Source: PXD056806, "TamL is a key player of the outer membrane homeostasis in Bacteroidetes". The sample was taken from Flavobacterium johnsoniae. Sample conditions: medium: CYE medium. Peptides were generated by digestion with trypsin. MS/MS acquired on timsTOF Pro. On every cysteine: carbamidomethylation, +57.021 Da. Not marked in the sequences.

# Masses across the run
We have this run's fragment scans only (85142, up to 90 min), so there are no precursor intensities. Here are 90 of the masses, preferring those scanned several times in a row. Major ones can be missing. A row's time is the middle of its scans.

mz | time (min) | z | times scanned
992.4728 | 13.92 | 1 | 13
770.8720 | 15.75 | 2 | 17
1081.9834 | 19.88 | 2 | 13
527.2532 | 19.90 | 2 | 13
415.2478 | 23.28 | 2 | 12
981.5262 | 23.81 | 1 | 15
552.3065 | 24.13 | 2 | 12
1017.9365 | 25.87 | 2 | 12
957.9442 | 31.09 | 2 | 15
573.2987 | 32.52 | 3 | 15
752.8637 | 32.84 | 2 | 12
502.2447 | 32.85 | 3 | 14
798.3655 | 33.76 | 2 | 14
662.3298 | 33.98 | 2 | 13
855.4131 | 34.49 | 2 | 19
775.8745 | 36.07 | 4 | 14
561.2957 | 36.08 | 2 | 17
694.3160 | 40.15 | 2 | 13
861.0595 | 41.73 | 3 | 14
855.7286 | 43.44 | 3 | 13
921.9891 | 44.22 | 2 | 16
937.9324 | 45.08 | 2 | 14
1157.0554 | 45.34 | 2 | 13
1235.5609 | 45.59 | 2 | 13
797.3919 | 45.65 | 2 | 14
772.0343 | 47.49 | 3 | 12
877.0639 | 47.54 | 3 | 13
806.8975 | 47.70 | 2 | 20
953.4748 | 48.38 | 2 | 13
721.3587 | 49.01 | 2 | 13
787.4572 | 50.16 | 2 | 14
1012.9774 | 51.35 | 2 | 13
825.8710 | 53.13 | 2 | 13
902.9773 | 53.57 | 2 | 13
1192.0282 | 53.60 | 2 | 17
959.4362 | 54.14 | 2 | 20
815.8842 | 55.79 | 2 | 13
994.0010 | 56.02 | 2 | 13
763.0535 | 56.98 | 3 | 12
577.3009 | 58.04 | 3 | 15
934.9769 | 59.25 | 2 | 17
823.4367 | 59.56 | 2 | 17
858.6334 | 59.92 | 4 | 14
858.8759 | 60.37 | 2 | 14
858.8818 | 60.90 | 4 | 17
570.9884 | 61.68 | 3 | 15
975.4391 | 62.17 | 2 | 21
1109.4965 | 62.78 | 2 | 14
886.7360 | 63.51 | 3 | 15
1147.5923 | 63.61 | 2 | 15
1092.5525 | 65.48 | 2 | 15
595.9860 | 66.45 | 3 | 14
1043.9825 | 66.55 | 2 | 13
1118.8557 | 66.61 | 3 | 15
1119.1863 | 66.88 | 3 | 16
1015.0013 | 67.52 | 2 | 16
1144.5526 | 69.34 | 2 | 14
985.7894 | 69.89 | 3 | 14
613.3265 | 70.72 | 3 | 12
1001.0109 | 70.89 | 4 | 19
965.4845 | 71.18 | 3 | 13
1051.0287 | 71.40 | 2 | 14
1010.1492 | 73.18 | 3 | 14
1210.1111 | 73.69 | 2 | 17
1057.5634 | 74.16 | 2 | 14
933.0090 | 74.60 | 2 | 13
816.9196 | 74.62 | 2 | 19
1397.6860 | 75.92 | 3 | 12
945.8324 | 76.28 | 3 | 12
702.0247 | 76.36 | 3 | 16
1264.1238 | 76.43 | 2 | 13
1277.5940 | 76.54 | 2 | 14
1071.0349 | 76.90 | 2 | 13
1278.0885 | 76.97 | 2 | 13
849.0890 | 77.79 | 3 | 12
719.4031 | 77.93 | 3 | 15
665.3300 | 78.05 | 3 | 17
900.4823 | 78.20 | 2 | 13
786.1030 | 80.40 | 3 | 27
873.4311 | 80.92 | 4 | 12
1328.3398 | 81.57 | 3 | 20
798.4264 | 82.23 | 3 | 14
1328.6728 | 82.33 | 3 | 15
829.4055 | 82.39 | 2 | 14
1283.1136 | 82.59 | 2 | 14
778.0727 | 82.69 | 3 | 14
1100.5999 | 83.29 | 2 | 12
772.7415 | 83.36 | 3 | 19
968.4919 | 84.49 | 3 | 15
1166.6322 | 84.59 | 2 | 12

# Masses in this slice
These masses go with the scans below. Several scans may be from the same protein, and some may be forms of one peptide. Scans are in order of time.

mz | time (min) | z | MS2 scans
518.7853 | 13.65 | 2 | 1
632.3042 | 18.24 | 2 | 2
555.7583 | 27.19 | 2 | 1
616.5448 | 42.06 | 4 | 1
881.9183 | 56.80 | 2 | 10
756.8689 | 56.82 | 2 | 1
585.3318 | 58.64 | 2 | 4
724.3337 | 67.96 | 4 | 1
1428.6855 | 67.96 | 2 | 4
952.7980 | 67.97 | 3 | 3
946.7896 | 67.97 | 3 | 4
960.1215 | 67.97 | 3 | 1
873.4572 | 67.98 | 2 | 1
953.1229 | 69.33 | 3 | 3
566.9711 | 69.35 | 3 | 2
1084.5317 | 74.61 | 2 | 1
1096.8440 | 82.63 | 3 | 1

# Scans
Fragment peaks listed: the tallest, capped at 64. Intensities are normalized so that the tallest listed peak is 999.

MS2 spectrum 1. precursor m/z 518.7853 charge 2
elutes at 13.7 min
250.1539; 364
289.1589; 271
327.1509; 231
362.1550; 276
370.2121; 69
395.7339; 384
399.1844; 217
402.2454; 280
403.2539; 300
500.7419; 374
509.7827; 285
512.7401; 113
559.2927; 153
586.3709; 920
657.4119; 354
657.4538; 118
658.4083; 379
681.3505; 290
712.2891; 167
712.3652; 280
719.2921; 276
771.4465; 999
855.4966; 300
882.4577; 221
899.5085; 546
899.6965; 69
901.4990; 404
Suggested sequence: HQNAIALNR
Est. probability: 0.99
Fragment annotation: 771.4465 [y7], 586.3709 [y5], 899.5085 [y8], 657.4119 [y6], 509.7827 [p-H2O++], 402.2454 [y3], 362.1550 [b3-H2O], 289.1589 [y2], 370.2121 [int NAIA]

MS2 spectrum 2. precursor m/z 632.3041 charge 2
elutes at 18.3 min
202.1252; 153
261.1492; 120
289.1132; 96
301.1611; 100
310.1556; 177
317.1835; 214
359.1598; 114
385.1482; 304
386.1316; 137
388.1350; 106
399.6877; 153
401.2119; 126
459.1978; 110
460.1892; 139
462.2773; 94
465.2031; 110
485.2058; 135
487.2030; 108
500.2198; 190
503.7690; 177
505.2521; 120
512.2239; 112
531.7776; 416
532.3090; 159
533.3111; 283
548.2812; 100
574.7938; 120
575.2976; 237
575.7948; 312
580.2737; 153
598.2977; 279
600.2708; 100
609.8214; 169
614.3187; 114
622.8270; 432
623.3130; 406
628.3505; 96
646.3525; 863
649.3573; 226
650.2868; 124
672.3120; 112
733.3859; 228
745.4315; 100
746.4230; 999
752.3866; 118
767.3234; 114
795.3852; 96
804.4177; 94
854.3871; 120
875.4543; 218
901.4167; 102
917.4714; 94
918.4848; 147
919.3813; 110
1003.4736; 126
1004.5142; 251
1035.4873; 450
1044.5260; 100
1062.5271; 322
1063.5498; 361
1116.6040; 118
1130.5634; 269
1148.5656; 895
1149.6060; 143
Suggested sequence: DLCAANSNAVTK
Est. probability: 0.98
Fragment annotation: 1148.5656 [y11], 1035.4873 [y10], 1130.5634 [y11-H2O], 733.3859 [y7], 875.4543 [y9], 532.3090 [y5], 460.1892 [b4], 574.7938 [y11++], 804.4177 [y8]

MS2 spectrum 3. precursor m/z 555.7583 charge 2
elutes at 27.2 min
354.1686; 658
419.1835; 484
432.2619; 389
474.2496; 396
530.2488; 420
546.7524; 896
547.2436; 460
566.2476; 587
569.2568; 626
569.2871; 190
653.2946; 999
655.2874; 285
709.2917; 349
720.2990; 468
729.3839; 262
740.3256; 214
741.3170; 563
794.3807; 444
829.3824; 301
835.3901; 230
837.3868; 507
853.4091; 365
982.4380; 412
Suggested sequence: QELSSFEDR
Est. probability: 0.99
Fragment annotation: 653.2946 [y5], 546.7524 [p-H2O++], 354.1686 [b3-NH3], 566.2476 [y4], 419.1835 [y3], 547.2436 [p-NH3++], 982.4380 [y8], 853.4091 [y7], 835.3901 [y7-H2O], 740.3256 [y6]

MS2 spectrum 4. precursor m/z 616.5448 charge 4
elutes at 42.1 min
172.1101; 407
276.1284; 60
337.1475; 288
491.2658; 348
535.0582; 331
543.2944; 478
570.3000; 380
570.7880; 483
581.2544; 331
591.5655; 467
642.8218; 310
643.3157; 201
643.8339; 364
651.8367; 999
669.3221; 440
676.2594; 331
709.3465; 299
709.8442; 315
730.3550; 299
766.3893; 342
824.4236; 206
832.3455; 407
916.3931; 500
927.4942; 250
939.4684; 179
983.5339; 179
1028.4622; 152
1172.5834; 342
Suggested sequence: NNSNQNIDNFSLKADFEHPMK
Est. probability: 0.45
Fragment annotation: 651.8367 [y11++], 642.8218 [y11-H2O++], 643.3157 [y11-NH3++]

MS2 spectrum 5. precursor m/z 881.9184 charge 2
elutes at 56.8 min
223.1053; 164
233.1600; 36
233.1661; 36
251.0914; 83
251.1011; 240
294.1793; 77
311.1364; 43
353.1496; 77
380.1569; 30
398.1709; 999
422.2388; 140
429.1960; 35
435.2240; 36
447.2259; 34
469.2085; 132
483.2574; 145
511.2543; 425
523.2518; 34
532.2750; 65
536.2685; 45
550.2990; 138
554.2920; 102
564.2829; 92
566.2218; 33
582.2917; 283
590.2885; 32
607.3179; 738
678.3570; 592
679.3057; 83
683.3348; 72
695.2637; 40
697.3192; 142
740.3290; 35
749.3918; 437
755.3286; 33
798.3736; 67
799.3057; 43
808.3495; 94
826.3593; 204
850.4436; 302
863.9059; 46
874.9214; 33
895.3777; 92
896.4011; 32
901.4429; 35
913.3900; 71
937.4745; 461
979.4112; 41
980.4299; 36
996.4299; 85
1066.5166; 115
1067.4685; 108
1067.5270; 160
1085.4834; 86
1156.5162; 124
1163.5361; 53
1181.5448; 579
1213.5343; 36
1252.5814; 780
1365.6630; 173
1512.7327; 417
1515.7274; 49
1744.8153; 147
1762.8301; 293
Suggested sequence: SYFIADESTAAGQQFK
Est. probability: 0.99
Fragment annotation: 398.1709 [b3], 1252.5814 [y12], 607.3179 [y5], 678.3570 [y6], 1181.5448 [y11], 937.4745 [y9], 749.3918 [y7], 511.2543 [b4], 1512.7327 [y14], 850.4436 [y8], 1762.8301 [p], 582.2917 [b5], 251.1011 [b2], 826.3593 [b7], 1365.6630 [y13], 223.1053 [a2], 483.2574 [a4], 697.3192 [b6], 422.2388 [y3], 550.2990 [y4], 1156.5162 [b11], 1066.5166 [y10], 1067.4685 [b10-H2O], 808.3495 [b7-H2O], 564.2829 [b5-H2O], 895.3777 [b8-H2O], 1085.4834 [b10], 996.4299 [b9-H2O], 679.3057 [b6-H2O], 294.1793 [y2], 683.3348 [y13++], 913.3900 [b8], 1163.5361 [y11-H2O], 311.1364 [int YF], 1213.5343 [b12], 429.1960 [int IADE], 447.2259 [int FIAD], 590.2885 [y5-NH3], 380.1569 [b3-H2O]

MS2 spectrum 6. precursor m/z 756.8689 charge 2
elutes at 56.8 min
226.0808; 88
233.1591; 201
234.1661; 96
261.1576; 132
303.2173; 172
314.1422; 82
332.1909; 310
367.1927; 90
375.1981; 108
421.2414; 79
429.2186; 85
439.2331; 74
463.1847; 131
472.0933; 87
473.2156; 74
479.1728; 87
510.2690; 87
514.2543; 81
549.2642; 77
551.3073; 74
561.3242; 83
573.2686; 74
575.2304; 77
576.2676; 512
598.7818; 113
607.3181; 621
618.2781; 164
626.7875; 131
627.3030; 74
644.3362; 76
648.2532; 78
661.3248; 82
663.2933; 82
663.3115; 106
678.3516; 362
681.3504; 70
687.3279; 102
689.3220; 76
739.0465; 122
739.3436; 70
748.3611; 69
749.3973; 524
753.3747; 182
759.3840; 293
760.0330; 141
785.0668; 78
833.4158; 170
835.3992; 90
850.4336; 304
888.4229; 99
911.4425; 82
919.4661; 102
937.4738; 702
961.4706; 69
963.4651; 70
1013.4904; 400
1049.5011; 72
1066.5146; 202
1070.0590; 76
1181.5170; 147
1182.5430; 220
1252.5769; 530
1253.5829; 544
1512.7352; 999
Against scan 5, the neutral mass is about 250.10 Da lighter. The peaks in common include scan 5's y5, y6, y7, y8, y9, y10 and y12. Moved by the same mass: that scan's b4 to 261.1576 (b2 here), b5 to 332.1909 (b3 here), b7 to 576.2676 (b5 here), b8 to 663.2933 (b6 here), b10 to 835.3992 (b8 here).
Suggested sequence: FIADESTAAGQQFK
Est. probability: 0.99
Fragment annotation: 1512.7352 [p], 937.4738 [y9], 607.3181 [y5], 1253.5829 [y12 13C], 1252.5769 [y12], 749.3973 [y7], 576.2676 [b5], 678.3516 [y6], 332.1909 [b3], 850.4336 [y8], 1066.5146 [y10], 833.4158 [y8-NH3], 618.2781 [y12-NH3++], 261.1576 [b2], 626.7875 [y12++], 375.1981 [y7++], 919.4661 [y9-H2O], 888.4229 [b9-H2O], 835.3992 [b8], 429.2186 [b4-H2O], 314.1422 [int GQQ], 661.3248 [y6-NH3], 663.2933 [b6], 1049.5011 [y10-NH3], 748.3611 [p-NH3++]

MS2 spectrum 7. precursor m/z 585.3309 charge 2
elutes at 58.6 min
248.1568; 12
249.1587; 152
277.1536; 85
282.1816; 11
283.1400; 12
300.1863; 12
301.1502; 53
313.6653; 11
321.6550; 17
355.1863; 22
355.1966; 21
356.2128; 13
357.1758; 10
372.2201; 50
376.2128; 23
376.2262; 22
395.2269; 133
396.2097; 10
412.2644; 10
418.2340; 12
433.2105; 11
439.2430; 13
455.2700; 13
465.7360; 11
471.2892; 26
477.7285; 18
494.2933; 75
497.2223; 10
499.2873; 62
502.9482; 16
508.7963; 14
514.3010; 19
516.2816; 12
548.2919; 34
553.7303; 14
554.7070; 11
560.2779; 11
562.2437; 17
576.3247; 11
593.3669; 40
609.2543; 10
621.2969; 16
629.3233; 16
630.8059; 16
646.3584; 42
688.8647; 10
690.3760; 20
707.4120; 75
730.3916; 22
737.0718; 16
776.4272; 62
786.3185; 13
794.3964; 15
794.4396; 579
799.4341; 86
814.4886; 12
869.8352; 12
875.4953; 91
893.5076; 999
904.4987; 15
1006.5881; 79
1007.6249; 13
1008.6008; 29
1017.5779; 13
Suggested sequence: YIVSNVVFTK
Est. probability: 0.99
Fragment annotation: 893.5076 [y8], 794.4396 [y7], 249.1587 [a2], 395.2269 [y3], 875.4953 [y8-H2O], 277.1536 [b2], 1006.5881 [y9], 494.2933 [y4], 707.4120 [y6], 776.4272 [y7-H2O], 301.1502 [int VSN], 593.3669 [y5], 376.2262 [b3], 690.3760 [y6-NH3], 904.4987 [b8-H2O], 248.1568 [y2], 283.1400 [int VSN-H2O], 560.2779 [b5-NH3], 576.3247 [p-H2O++]

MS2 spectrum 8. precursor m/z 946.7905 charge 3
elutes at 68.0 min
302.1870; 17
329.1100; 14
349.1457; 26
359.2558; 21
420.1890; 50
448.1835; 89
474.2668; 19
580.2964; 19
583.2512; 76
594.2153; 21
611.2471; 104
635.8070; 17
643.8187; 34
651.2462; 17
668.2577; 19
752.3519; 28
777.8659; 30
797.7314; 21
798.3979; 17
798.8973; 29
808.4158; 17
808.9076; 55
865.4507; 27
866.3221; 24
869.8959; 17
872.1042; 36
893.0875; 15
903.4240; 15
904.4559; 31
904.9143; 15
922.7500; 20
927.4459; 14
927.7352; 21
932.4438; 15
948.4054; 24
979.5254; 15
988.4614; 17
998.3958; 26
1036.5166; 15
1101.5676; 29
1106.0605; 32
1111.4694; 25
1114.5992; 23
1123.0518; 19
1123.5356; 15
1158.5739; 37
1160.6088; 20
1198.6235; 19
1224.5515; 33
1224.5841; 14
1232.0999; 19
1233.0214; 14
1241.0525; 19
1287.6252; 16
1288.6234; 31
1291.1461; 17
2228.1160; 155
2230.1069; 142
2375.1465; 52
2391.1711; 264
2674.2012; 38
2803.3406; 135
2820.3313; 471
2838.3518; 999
Suggested sequence: FDNAYGTNDLILNTQGNTT(-18.01)SNNEVLK
Est. probability: 0.10
Could also be: FDNAYGTNDLILNTQGNT(-18.01)TSNNEVLK, 0.10; FDNAYGTNDLILNTQGNTTS(-18.01)NNEVLK, 0.10
These differ only in where the modification sits.
Fragment annotation for the first candidate: 2838.3518 [p], 2391.1711 [y22], 2228.1160 [y21], 611.2471 [b5], 448.1835 [b4], 583.2512 [a5], 420.1890 [a4], 2674.2012 [b25-H2O], 1158.5739 [y11], 643.8187 [y12++], 1224.5515 [b11], 1106.0605 [y21-NH3++], 1288.6234 [y24++], 1101.5676 [y10], 798.8973 [y15-H2O++], 998.3958 [b9], 349.1457 [a3], 1111.4694 [b10], 866.3221 [b8-NH3], 594.2153 [b5-NH3], 668.2577 [b6], 651.2462 [b6-NH3]

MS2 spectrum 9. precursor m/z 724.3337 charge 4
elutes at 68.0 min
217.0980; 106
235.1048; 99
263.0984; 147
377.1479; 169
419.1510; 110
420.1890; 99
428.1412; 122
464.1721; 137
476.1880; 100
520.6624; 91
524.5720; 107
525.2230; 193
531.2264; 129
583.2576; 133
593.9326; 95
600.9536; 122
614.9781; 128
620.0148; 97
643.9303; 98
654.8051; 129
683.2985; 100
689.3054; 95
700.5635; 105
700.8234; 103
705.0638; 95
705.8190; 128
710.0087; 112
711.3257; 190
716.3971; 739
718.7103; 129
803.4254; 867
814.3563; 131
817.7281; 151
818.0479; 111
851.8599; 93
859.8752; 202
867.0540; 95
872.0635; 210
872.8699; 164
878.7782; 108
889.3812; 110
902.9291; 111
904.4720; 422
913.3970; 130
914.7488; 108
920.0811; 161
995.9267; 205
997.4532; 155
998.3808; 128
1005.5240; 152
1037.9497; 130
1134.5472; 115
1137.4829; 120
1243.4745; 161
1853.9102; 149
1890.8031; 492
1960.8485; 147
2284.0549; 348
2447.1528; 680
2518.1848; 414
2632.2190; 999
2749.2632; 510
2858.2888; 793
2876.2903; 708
Suggested sequence: FDNAYGTNDLILNTQGNTTSNNEVLK plus a calcium ion in place of two protons (+37.947 Da), site not determined
Est. probability: 0.40
Fragment annotation: 2632.2190 [y24], 803.4254 [y7], 716.3971 [y6], 2447.1528 [y22], 904.4720 [y8], 2518.1848 [y23], 2284.0549 [y21], 377.1479 [b3], 1005.5240 [y9], 263.0984 [b2], 235.1048 [a2]

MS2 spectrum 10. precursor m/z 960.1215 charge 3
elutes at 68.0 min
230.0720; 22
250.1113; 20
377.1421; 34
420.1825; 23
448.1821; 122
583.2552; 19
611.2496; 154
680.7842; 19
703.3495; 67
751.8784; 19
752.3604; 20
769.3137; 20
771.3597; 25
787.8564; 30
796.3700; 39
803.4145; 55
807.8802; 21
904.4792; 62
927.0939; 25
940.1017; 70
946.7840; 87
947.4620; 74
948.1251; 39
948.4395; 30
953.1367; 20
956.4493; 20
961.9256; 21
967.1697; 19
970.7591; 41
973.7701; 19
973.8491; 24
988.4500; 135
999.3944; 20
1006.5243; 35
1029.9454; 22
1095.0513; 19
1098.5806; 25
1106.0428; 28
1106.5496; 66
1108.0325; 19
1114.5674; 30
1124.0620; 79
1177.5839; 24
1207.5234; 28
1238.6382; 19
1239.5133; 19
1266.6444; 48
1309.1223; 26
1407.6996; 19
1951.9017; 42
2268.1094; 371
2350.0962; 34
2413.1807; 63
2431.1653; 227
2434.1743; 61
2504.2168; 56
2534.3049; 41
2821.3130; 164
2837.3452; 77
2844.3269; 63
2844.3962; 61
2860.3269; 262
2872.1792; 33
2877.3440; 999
Suggested sequence: FDNAYGTNDLILNTQGNTTSNNEVLK and a sodium ion in place of a proton (+21.982 Da), position not fixed by the fragments
Est. probability: 0.40
Fragment annotation: 2268.1094 [y21], 2431.1653 [y22], 611.2496 [b5], 448.1821 [b4], 703.3495 [y13++], 1106.5496 [y20++ 13C], 2413.1807 [y22-H2O], 904.4792 [y8], 803.4145 [y7], 377.1421 [b3], 1106.0428 [y20++], 769.3137 [b7]

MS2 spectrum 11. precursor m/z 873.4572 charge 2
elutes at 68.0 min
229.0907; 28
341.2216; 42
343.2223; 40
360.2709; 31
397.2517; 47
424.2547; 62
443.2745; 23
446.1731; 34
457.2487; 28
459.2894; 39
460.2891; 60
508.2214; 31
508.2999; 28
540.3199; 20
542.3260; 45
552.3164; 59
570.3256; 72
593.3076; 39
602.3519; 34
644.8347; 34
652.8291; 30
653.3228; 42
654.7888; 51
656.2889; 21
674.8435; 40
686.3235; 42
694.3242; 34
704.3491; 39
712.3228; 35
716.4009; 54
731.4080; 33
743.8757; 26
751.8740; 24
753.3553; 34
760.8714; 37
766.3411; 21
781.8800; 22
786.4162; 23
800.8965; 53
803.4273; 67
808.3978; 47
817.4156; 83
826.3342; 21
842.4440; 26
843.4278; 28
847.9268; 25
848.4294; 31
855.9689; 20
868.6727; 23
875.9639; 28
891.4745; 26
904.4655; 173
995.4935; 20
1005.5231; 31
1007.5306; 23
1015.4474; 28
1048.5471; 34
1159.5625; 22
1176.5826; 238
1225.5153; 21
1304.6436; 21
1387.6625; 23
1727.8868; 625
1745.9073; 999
Suggested sequence: ILNTQGNTTSNNEVLK
Est. probability: 0.99
Fragment annotation: 1745.9073 [p], 1176.5826 [y11], 904.4655 [y8], 570.3256 [b5], 803.4273 [y7], 424.2547 [b4-H2O], 552.3164 [b5-H2O], 716.4009 [y6], 808.3978 [y15-NH3++], 341.2216 [b3], 602.3519 [y5], 1005.5231 [y9], 652.8291 [y12++], 842.4440 [b8], 1387.6625 [b13], 1159.5625 [y11-NH3], 1304.6436 [y12]

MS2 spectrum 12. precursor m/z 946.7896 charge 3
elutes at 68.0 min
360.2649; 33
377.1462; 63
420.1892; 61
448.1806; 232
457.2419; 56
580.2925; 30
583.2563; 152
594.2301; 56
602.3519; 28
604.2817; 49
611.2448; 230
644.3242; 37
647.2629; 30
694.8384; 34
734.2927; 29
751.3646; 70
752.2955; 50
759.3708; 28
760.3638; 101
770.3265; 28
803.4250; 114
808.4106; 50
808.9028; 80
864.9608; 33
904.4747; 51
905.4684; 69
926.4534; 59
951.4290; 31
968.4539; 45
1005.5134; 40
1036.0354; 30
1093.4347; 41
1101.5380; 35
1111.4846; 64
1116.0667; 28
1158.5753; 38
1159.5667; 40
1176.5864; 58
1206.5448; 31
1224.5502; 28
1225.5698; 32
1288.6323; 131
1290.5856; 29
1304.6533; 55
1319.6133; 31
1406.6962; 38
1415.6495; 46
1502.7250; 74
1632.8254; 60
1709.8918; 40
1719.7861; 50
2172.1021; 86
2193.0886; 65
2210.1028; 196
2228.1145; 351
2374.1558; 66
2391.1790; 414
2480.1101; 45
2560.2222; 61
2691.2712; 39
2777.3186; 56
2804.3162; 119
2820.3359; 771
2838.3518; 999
Against scan 11, the neutral mass is about 1092.45 Da heavier. The peaks in common include scan 11's y5, y7, y8, y9, y11 and y12. Moved by the same mass: that scan's b13 to 2480.1101 (b23 here).
Suggested sequence: FDNAYGTNDLILNT(-18.01)QGNTTSNNEVLK
Est. probability: 0.50
Could also be: FDNAYGTND(-18.01)LILNTQGNTTSNNEVLK, 0.10; FDNAYGT(-18.01)NDLILNTQGNTTSNNEVLK, 0.10
These differ only in where the modification sits.
Fragment annotation for the first candidate: 2838.3518 [p], 2391.1790 [y22], 2228.1145 [y21], 448.1806 [b4], 611.2448 [b5], 2210.1028 [y21-H2O], 1288.6323 [y24++], 803.4250 [y7], 751.3646 [y14++], 2374.1558 [y22-NH3], 377.1462 [b3], 420.1892 [a4], 1176.5864 [y11], 1304.6533 [y12], 904.4747 [y8], 752.2955 [b7-NH3], 1719.7861 [b16], 2480.1101 [b23], 1159.5667 [y11-NH3], 1005.5134 [y9], 1709.8918 [y16-H2O], 2691.2712 [y25], 1158.5753 [y11-H2O], 1101.5380 [y10-H2O], 1319.6133 [b12-H2O], 1206.5448 [b11-H2O], 602.3519 [y5], 1224.5502 [b11]

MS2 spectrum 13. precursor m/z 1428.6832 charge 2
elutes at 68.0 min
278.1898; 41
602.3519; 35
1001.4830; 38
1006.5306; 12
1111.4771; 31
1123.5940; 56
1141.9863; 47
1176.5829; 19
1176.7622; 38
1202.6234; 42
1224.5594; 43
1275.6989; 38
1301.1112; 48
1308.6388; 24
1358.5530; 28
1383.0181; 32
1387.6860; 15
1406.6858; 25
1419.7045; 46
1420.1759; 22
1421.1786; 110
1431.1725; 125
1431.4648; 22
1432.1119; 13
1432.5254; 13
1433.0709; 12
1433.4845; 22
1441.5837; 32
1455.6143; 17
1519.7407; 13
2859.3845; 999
Suggested sequence: FDNAYGTNDLILNTQGNTTSNNEVLK
Est. probability: 0.60
Fragment annotation: 1419.7045 [p-H2O++], 1224.5594 [b11], 602.3519 [y5], 1111.4771 [b10], 1420.1759 [p-NH3++], 1176.5829 [y11], 1387.6860 [y13-H2O], 1519.7407 [y14]

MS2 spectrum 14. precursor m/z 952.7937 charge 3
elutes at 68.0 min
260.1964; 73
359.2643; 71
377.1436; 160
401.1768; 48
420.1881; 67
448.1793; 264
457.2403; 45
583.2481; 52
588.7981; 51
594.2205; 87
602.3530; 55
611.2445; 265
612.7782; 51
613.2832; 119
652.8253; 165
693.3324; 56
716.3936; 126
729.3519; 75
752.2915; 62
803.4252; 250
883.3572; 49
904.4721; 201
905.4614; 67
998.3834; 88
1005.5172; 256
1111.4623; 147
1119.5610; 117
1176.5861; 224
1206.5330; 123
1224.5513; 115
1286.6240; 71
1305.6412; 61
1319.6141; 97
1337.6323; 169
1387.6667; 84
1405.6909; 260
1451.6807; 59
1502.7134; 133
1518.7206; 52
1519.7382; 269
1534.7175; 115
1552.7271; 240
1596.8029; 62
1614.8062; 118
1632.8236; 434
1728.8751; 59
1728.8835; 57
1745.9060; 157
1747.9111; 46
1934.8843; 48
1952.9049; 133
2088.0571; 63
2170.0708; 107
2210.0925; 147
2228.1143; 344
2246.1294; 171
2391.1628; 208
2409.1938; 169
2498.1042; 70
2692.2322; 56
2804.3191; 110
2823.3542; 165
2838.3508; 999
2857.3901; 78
Compared with scan 11, this peptide measures about 1110.46 Da heavier. Shared peaks include scan 11's y5, y6, y7, y8, y9, y11 and y12++. Shifted by that mass: scan 11's b3 to 1451.6807 (b13 here), b8 to 1952.9049 (b18 here), b13 to 2498.1042 (b23 here).
Suggested sequence: FDNAYGTNDLILNTQGNTTSNNEVLK
Est. probability: 0.99
Fragment annotation: 1632.8236 [y15], 2228.1143 [y21-H2O], 1519.7382 [y14], 611.2445 [b5], 448.1793 [b4], 1405.6909 [y13], 1005.5172 [y9], 803.4252 [y7], 1552.7271 [b14], 1176.5861 [y11], 2391.1628 [y22-H2O], 904.4721 [y8], 2246.1294 [y21], 1337.6323 [b12], 2409.1938 [y22], 652.8253 [y12++], 377.1436 [b3], 1745.9060 [y16], 1111.4623 [b10], 1502.7134 [y14-NH3], 1952.9049 [b18], 716.3936 [y6], 1206.5330 [b11-H2O], 1614.8062 [y15-H2O], 1119.5610 [y10], 1224.5513 [b11], 1534.7175 [b14-H2O], 1319.6141 [b12-H2O], 998.3834 [b9], 594.2205 [b5-NH3], 1387.6667 [y13-H2O], 260.1964 [y2], 1286.6240 [y12-H2O], 359.2643 [y3], 2498.1042 [b23], 420.1881 [a4], 2088.0571 [y19], 752.2915 [b7-NH3], 1728.8751 [y16-NH3], 1451.6807 [b13], 2692.2322 [b25-H2O], 602.3530 [y5], 583.2481 [a5], 588.7981 [y11++], 883.3572 [b8], 1934.8843 [b18-H2O], 401.1768 [int NTQG], 457.2403 [int LNTQ]

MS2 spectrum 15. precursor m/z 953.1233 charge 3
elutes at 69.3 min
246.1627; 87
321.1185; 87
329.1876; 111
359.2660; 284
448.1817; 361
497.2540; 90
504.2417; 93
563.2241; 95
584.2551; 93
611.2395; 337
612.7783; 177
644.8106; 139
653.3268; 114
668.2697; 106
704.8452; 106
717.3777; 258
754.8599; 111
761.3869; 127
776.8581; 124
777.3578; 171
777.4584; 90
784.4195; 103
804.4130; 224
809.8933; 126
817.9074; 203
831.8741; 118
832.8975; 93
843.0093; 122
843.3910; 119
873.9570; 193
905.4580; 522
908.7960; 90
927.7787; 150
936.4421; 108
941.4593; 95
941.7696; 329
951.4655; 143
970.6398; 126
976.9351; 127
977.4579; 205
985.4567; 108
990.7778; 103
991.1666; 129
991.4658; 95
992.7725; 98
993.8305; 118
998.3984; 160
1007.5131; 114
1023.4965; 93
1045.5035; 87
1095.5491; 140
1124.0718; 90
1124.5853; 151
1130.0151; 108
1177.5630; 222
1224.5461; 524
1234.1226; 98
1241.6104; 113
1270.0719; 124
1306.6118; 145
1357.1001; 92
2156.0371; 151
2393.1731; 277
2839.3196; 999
Suggested sequence: FDNAYGTNDLILNTQGNTTSN(+0.98)NEVLK
Est. probability: 0.45
Could also be: FDNAYGTNDLILNTQGNTTSNN(+0.98)EVLK, 0.45
These differ only in where the modification sits.
Fragment annotation for the first candidate: 1224.5461 [b11], 905.4580 [y8], 448.1817 [b4], 611.2395 [b5], 359.2660 [y3], 2393.1731 [y22-NH3], 717.3777 [y6], 804.4130 [y7], 1177.5630 [y11], 873.9570 [y16++], 998.3984 [b9], 1095.5491 [y20++], 644.8106 [y12-NH3++], 653.3268 [y12++], 668.2697 [b6], 1124.0718 [y21++]

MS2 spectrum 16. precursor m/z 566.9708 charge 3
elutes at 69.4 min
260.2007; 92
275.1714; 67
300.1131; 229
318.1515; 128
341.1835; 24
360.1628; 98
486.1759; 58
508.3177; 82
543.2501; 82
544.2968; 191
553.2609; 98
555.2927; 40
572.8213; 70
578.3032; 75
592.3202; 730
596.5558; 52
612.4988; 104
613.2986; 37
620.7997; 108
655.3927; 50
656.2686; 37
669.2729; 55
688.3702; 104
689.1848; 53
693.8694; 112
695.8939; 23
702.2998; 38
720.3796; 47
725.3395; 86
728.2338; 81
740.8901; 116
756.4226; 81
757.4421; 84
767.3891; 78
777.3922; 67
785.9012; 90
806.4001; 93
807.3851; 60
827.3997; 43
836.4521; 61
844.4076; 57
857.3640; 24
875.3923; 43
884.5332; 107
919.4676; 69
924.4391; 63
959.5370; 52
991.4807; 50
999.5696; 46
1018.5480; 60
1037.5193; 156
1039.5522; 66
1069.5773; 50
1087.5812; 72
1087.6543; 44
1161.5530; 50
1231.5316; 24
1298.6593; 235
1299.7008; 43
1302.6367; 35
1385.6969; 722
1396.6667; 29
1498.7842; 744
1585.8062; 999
Suggested sequence: LSISDPSDKTFTFLK
Est. probability: 0.99
Fragment annotation: 1585.8062 [y14], 1498.7842 [y13], 592.3202 [y10++], 1385.6969 [y12], 1298.6593 [y11], 740.8901 [y13-H2O++], 884.5332 [y7], 260.2007 [y2], 508.3177 [y4], 756.4226 [y6], 655.3927 [y5], 1069.5773 [y9-NH3], 999.5696 [y8]

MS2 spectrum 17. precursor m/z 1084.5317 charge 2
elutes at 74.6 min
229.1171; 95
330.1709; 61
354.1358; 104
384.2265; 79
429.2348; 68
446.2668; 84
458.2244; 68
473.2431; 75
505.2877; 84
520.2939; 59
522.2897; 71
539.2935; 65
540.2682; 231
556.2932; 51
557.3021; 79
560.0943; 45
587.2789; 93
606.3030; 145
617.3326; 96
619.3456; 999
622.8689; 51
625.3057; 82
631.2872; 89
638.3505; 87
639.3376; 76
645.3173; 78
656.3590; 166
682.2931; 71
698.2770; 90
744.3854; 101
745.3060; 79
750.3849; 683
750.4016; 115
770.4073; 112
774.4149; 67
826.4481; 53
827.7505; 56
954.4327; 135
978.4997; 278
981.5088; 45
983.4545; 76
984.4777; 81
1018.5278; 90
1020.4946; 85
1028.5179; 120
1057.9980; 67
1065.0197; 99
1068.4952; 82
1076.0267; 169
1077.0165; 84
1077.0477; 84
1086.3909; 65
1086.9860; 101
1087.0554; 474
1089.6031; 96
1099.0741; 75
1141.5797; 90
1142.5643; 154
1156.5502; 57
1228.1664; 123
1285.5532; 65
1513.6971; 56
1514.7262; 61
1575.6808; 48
Suggested sequence: VTLDQVNEQYEVMPEVFK
Est. probability: 0.99
Fragment annotation: 619.3456 [y5], 750.3849 [y6], 978.4997 [y8], 540.2682 [b5-NH3], 1076.0267 [p-NH3++], 656.3590 [b6], 770.4073 [b7], 229.1171 [int LD], 1141.5797 [y9], 638.3505 [b6-H2O], 984.4777 [y16++], 557.3021 [b5], 639.3376 [b6-NH3], 473.2431 [int PEVF], 522.2897 [y4], 429.2348 [b4], 458.2244 [int TLDQ]

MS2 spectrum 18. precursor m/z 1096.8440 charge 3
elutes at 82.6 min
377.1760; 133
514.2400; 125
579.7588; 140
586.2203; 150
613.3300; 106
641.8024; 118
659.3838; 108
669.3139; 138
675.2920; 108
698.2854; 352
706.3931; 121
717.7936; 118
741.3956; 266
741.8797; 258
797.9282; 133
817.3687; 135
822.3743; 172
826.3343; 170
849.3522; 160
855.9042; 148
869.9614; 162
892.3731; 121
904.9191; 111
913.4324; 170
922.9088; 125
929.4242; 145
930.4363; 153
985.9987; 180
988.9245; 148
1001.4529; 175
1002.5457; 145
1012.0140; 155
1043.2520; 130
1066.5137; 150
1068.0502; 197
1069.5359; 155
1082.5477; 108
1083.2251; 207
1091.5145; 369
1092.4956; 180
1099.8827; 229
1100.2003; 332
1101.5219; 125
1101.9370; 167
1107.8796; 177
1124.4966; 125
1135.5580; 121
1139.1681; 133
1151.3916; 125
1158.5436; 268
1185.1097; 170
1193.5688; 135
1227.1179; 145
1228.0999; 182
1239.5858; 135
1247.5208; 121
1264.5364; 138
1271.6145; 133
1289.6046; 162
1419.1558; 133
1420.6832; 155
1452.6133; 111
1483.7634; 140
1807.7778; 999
Suggested sequence: LSDNNSGGM(+15.99)GAMIMGGANLPLITQNFNTMFR
Est. probability: 0.45
Could also be: LSDNNSGGMGAM(+15.99)IMGGANLPLITQNFNTMFR, 0.40
These differ only in where the modification sits.
Fragment annotation for the first candidate: 1807.7778 [b19], 1158.5436 [y9], 741.3956 [y12++], 1069.5359 [y19++], 929.4242 [y7], 1264.5364 [b13], 797.9282 [y13++], 1271.6145 [y10], 1247.5208 [b13-NH3], 1452.6133 [b15]

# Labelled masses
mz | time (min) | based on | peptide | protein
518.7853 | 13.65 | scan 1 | HQNAIALNR | histidine kinase (A0A1M5TDG4)
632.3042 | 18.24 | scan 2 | DLCAANSNAVTK | histidine kinase (A0A1M5TDG4)
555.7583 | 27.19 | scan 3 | QELSSFEDR | histidine kinase (A0A1M5TDG4)
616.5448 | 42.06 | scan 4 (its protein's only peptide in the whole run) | NNSNQNIDNFSLKADFEHPMK (only a guess) | Outer membrane receptor proteins, mostly Fe transport (A0A1M5P520), if the peptide is right (rests on one peptide)
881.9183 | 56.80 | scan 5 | SYFIADESTAAGQQFK | Hypothetical lipoprotein (A5F9W8)
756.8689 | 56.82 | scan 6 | FIADESTAAGQQFK | Hypothetical lipoprotein (A5F9W8)
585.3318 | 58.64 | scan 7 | YIVSNVVFTK | Hypothetical lipoprotein (A5F9W8)
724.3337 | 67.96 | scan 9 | FDNAYGTNDLILNTQGNTTSNNEVLK with a calcium ion in place of two protons (+37.947 Da) (unlocalised) (only a guess) | Hypothetical lipoprotein (A5F9W8), if the peptide is right
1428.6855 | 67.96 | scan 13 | FDNAYGTNDLILNTQGNTTSNNEVLK (uncertain) | Hypothetical lipoprotein (A5F9W8), if the peptide is right
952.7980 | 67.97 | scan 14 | FDNAYGTNDLILNTQGNTTSNNEVLK | Hypothetical lipoprotein (A5F9W8)
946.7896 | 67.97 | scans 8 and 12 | FDNAYGTNDLILNT(-18.01)QGNTTSNNEVLK (uncertain) | Hypothetical lipoprotein (A5F9W8), if the peptide is right
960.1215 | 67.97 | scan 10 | FDNAYGTNDLILNTQGNTTSNNEVLK and a sodium ion in place of a proton (+21.982 Da), position not fixed by the fragments (only a guess) | Hypothetical lipoprotein (A5F9W8), if the peptide is right
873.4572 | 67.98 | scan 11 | ILNTQGNTTSNNEVLK | Hypothetical lipoprotein (A5F9W8)
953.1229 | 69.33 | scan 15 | FDNAYGTNDLILNTQGNTTSN(+0.98)NEVLK (site uncertain) | Hypothetical lipoprotein (A5F9W8)
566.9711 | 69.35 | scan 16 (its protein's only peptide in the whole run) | LSISDPSDKTFTFLK | Lipoprotein (A0A1M5NTY1) (rests on one peptide)
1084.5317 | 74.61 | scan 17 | VTLDQVNEQYEVMPEVFK | HEAT repeat domain-containing protein (A5FH44)
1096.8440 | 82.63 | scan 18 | LSDNNSGGM(+15.99)GAMIMGGANLPLITQNFNTMFR (site uncertain) | Hypothetical lipoprotein (A5F9W8)

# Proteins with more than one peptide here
- Scans 1, 2 and 3: 3 peptides of histidine kinase (SAMN05444388_11182, A0A1M5TDG4). These scans cover residues 289-297, 449-457 and 544-555 of its 670 residues.
- Scans 5, 6, 7, 11, 14, 15 and 18: 6 peptides of Hypothetical lipoprotein (Fjoh_5006, A5F9W8). These scans cover residues 39-64, 70-79, 92-107 and 229-259 of its 266 residues. Scans 8, 9, 10, 12 and 13 may belong here too.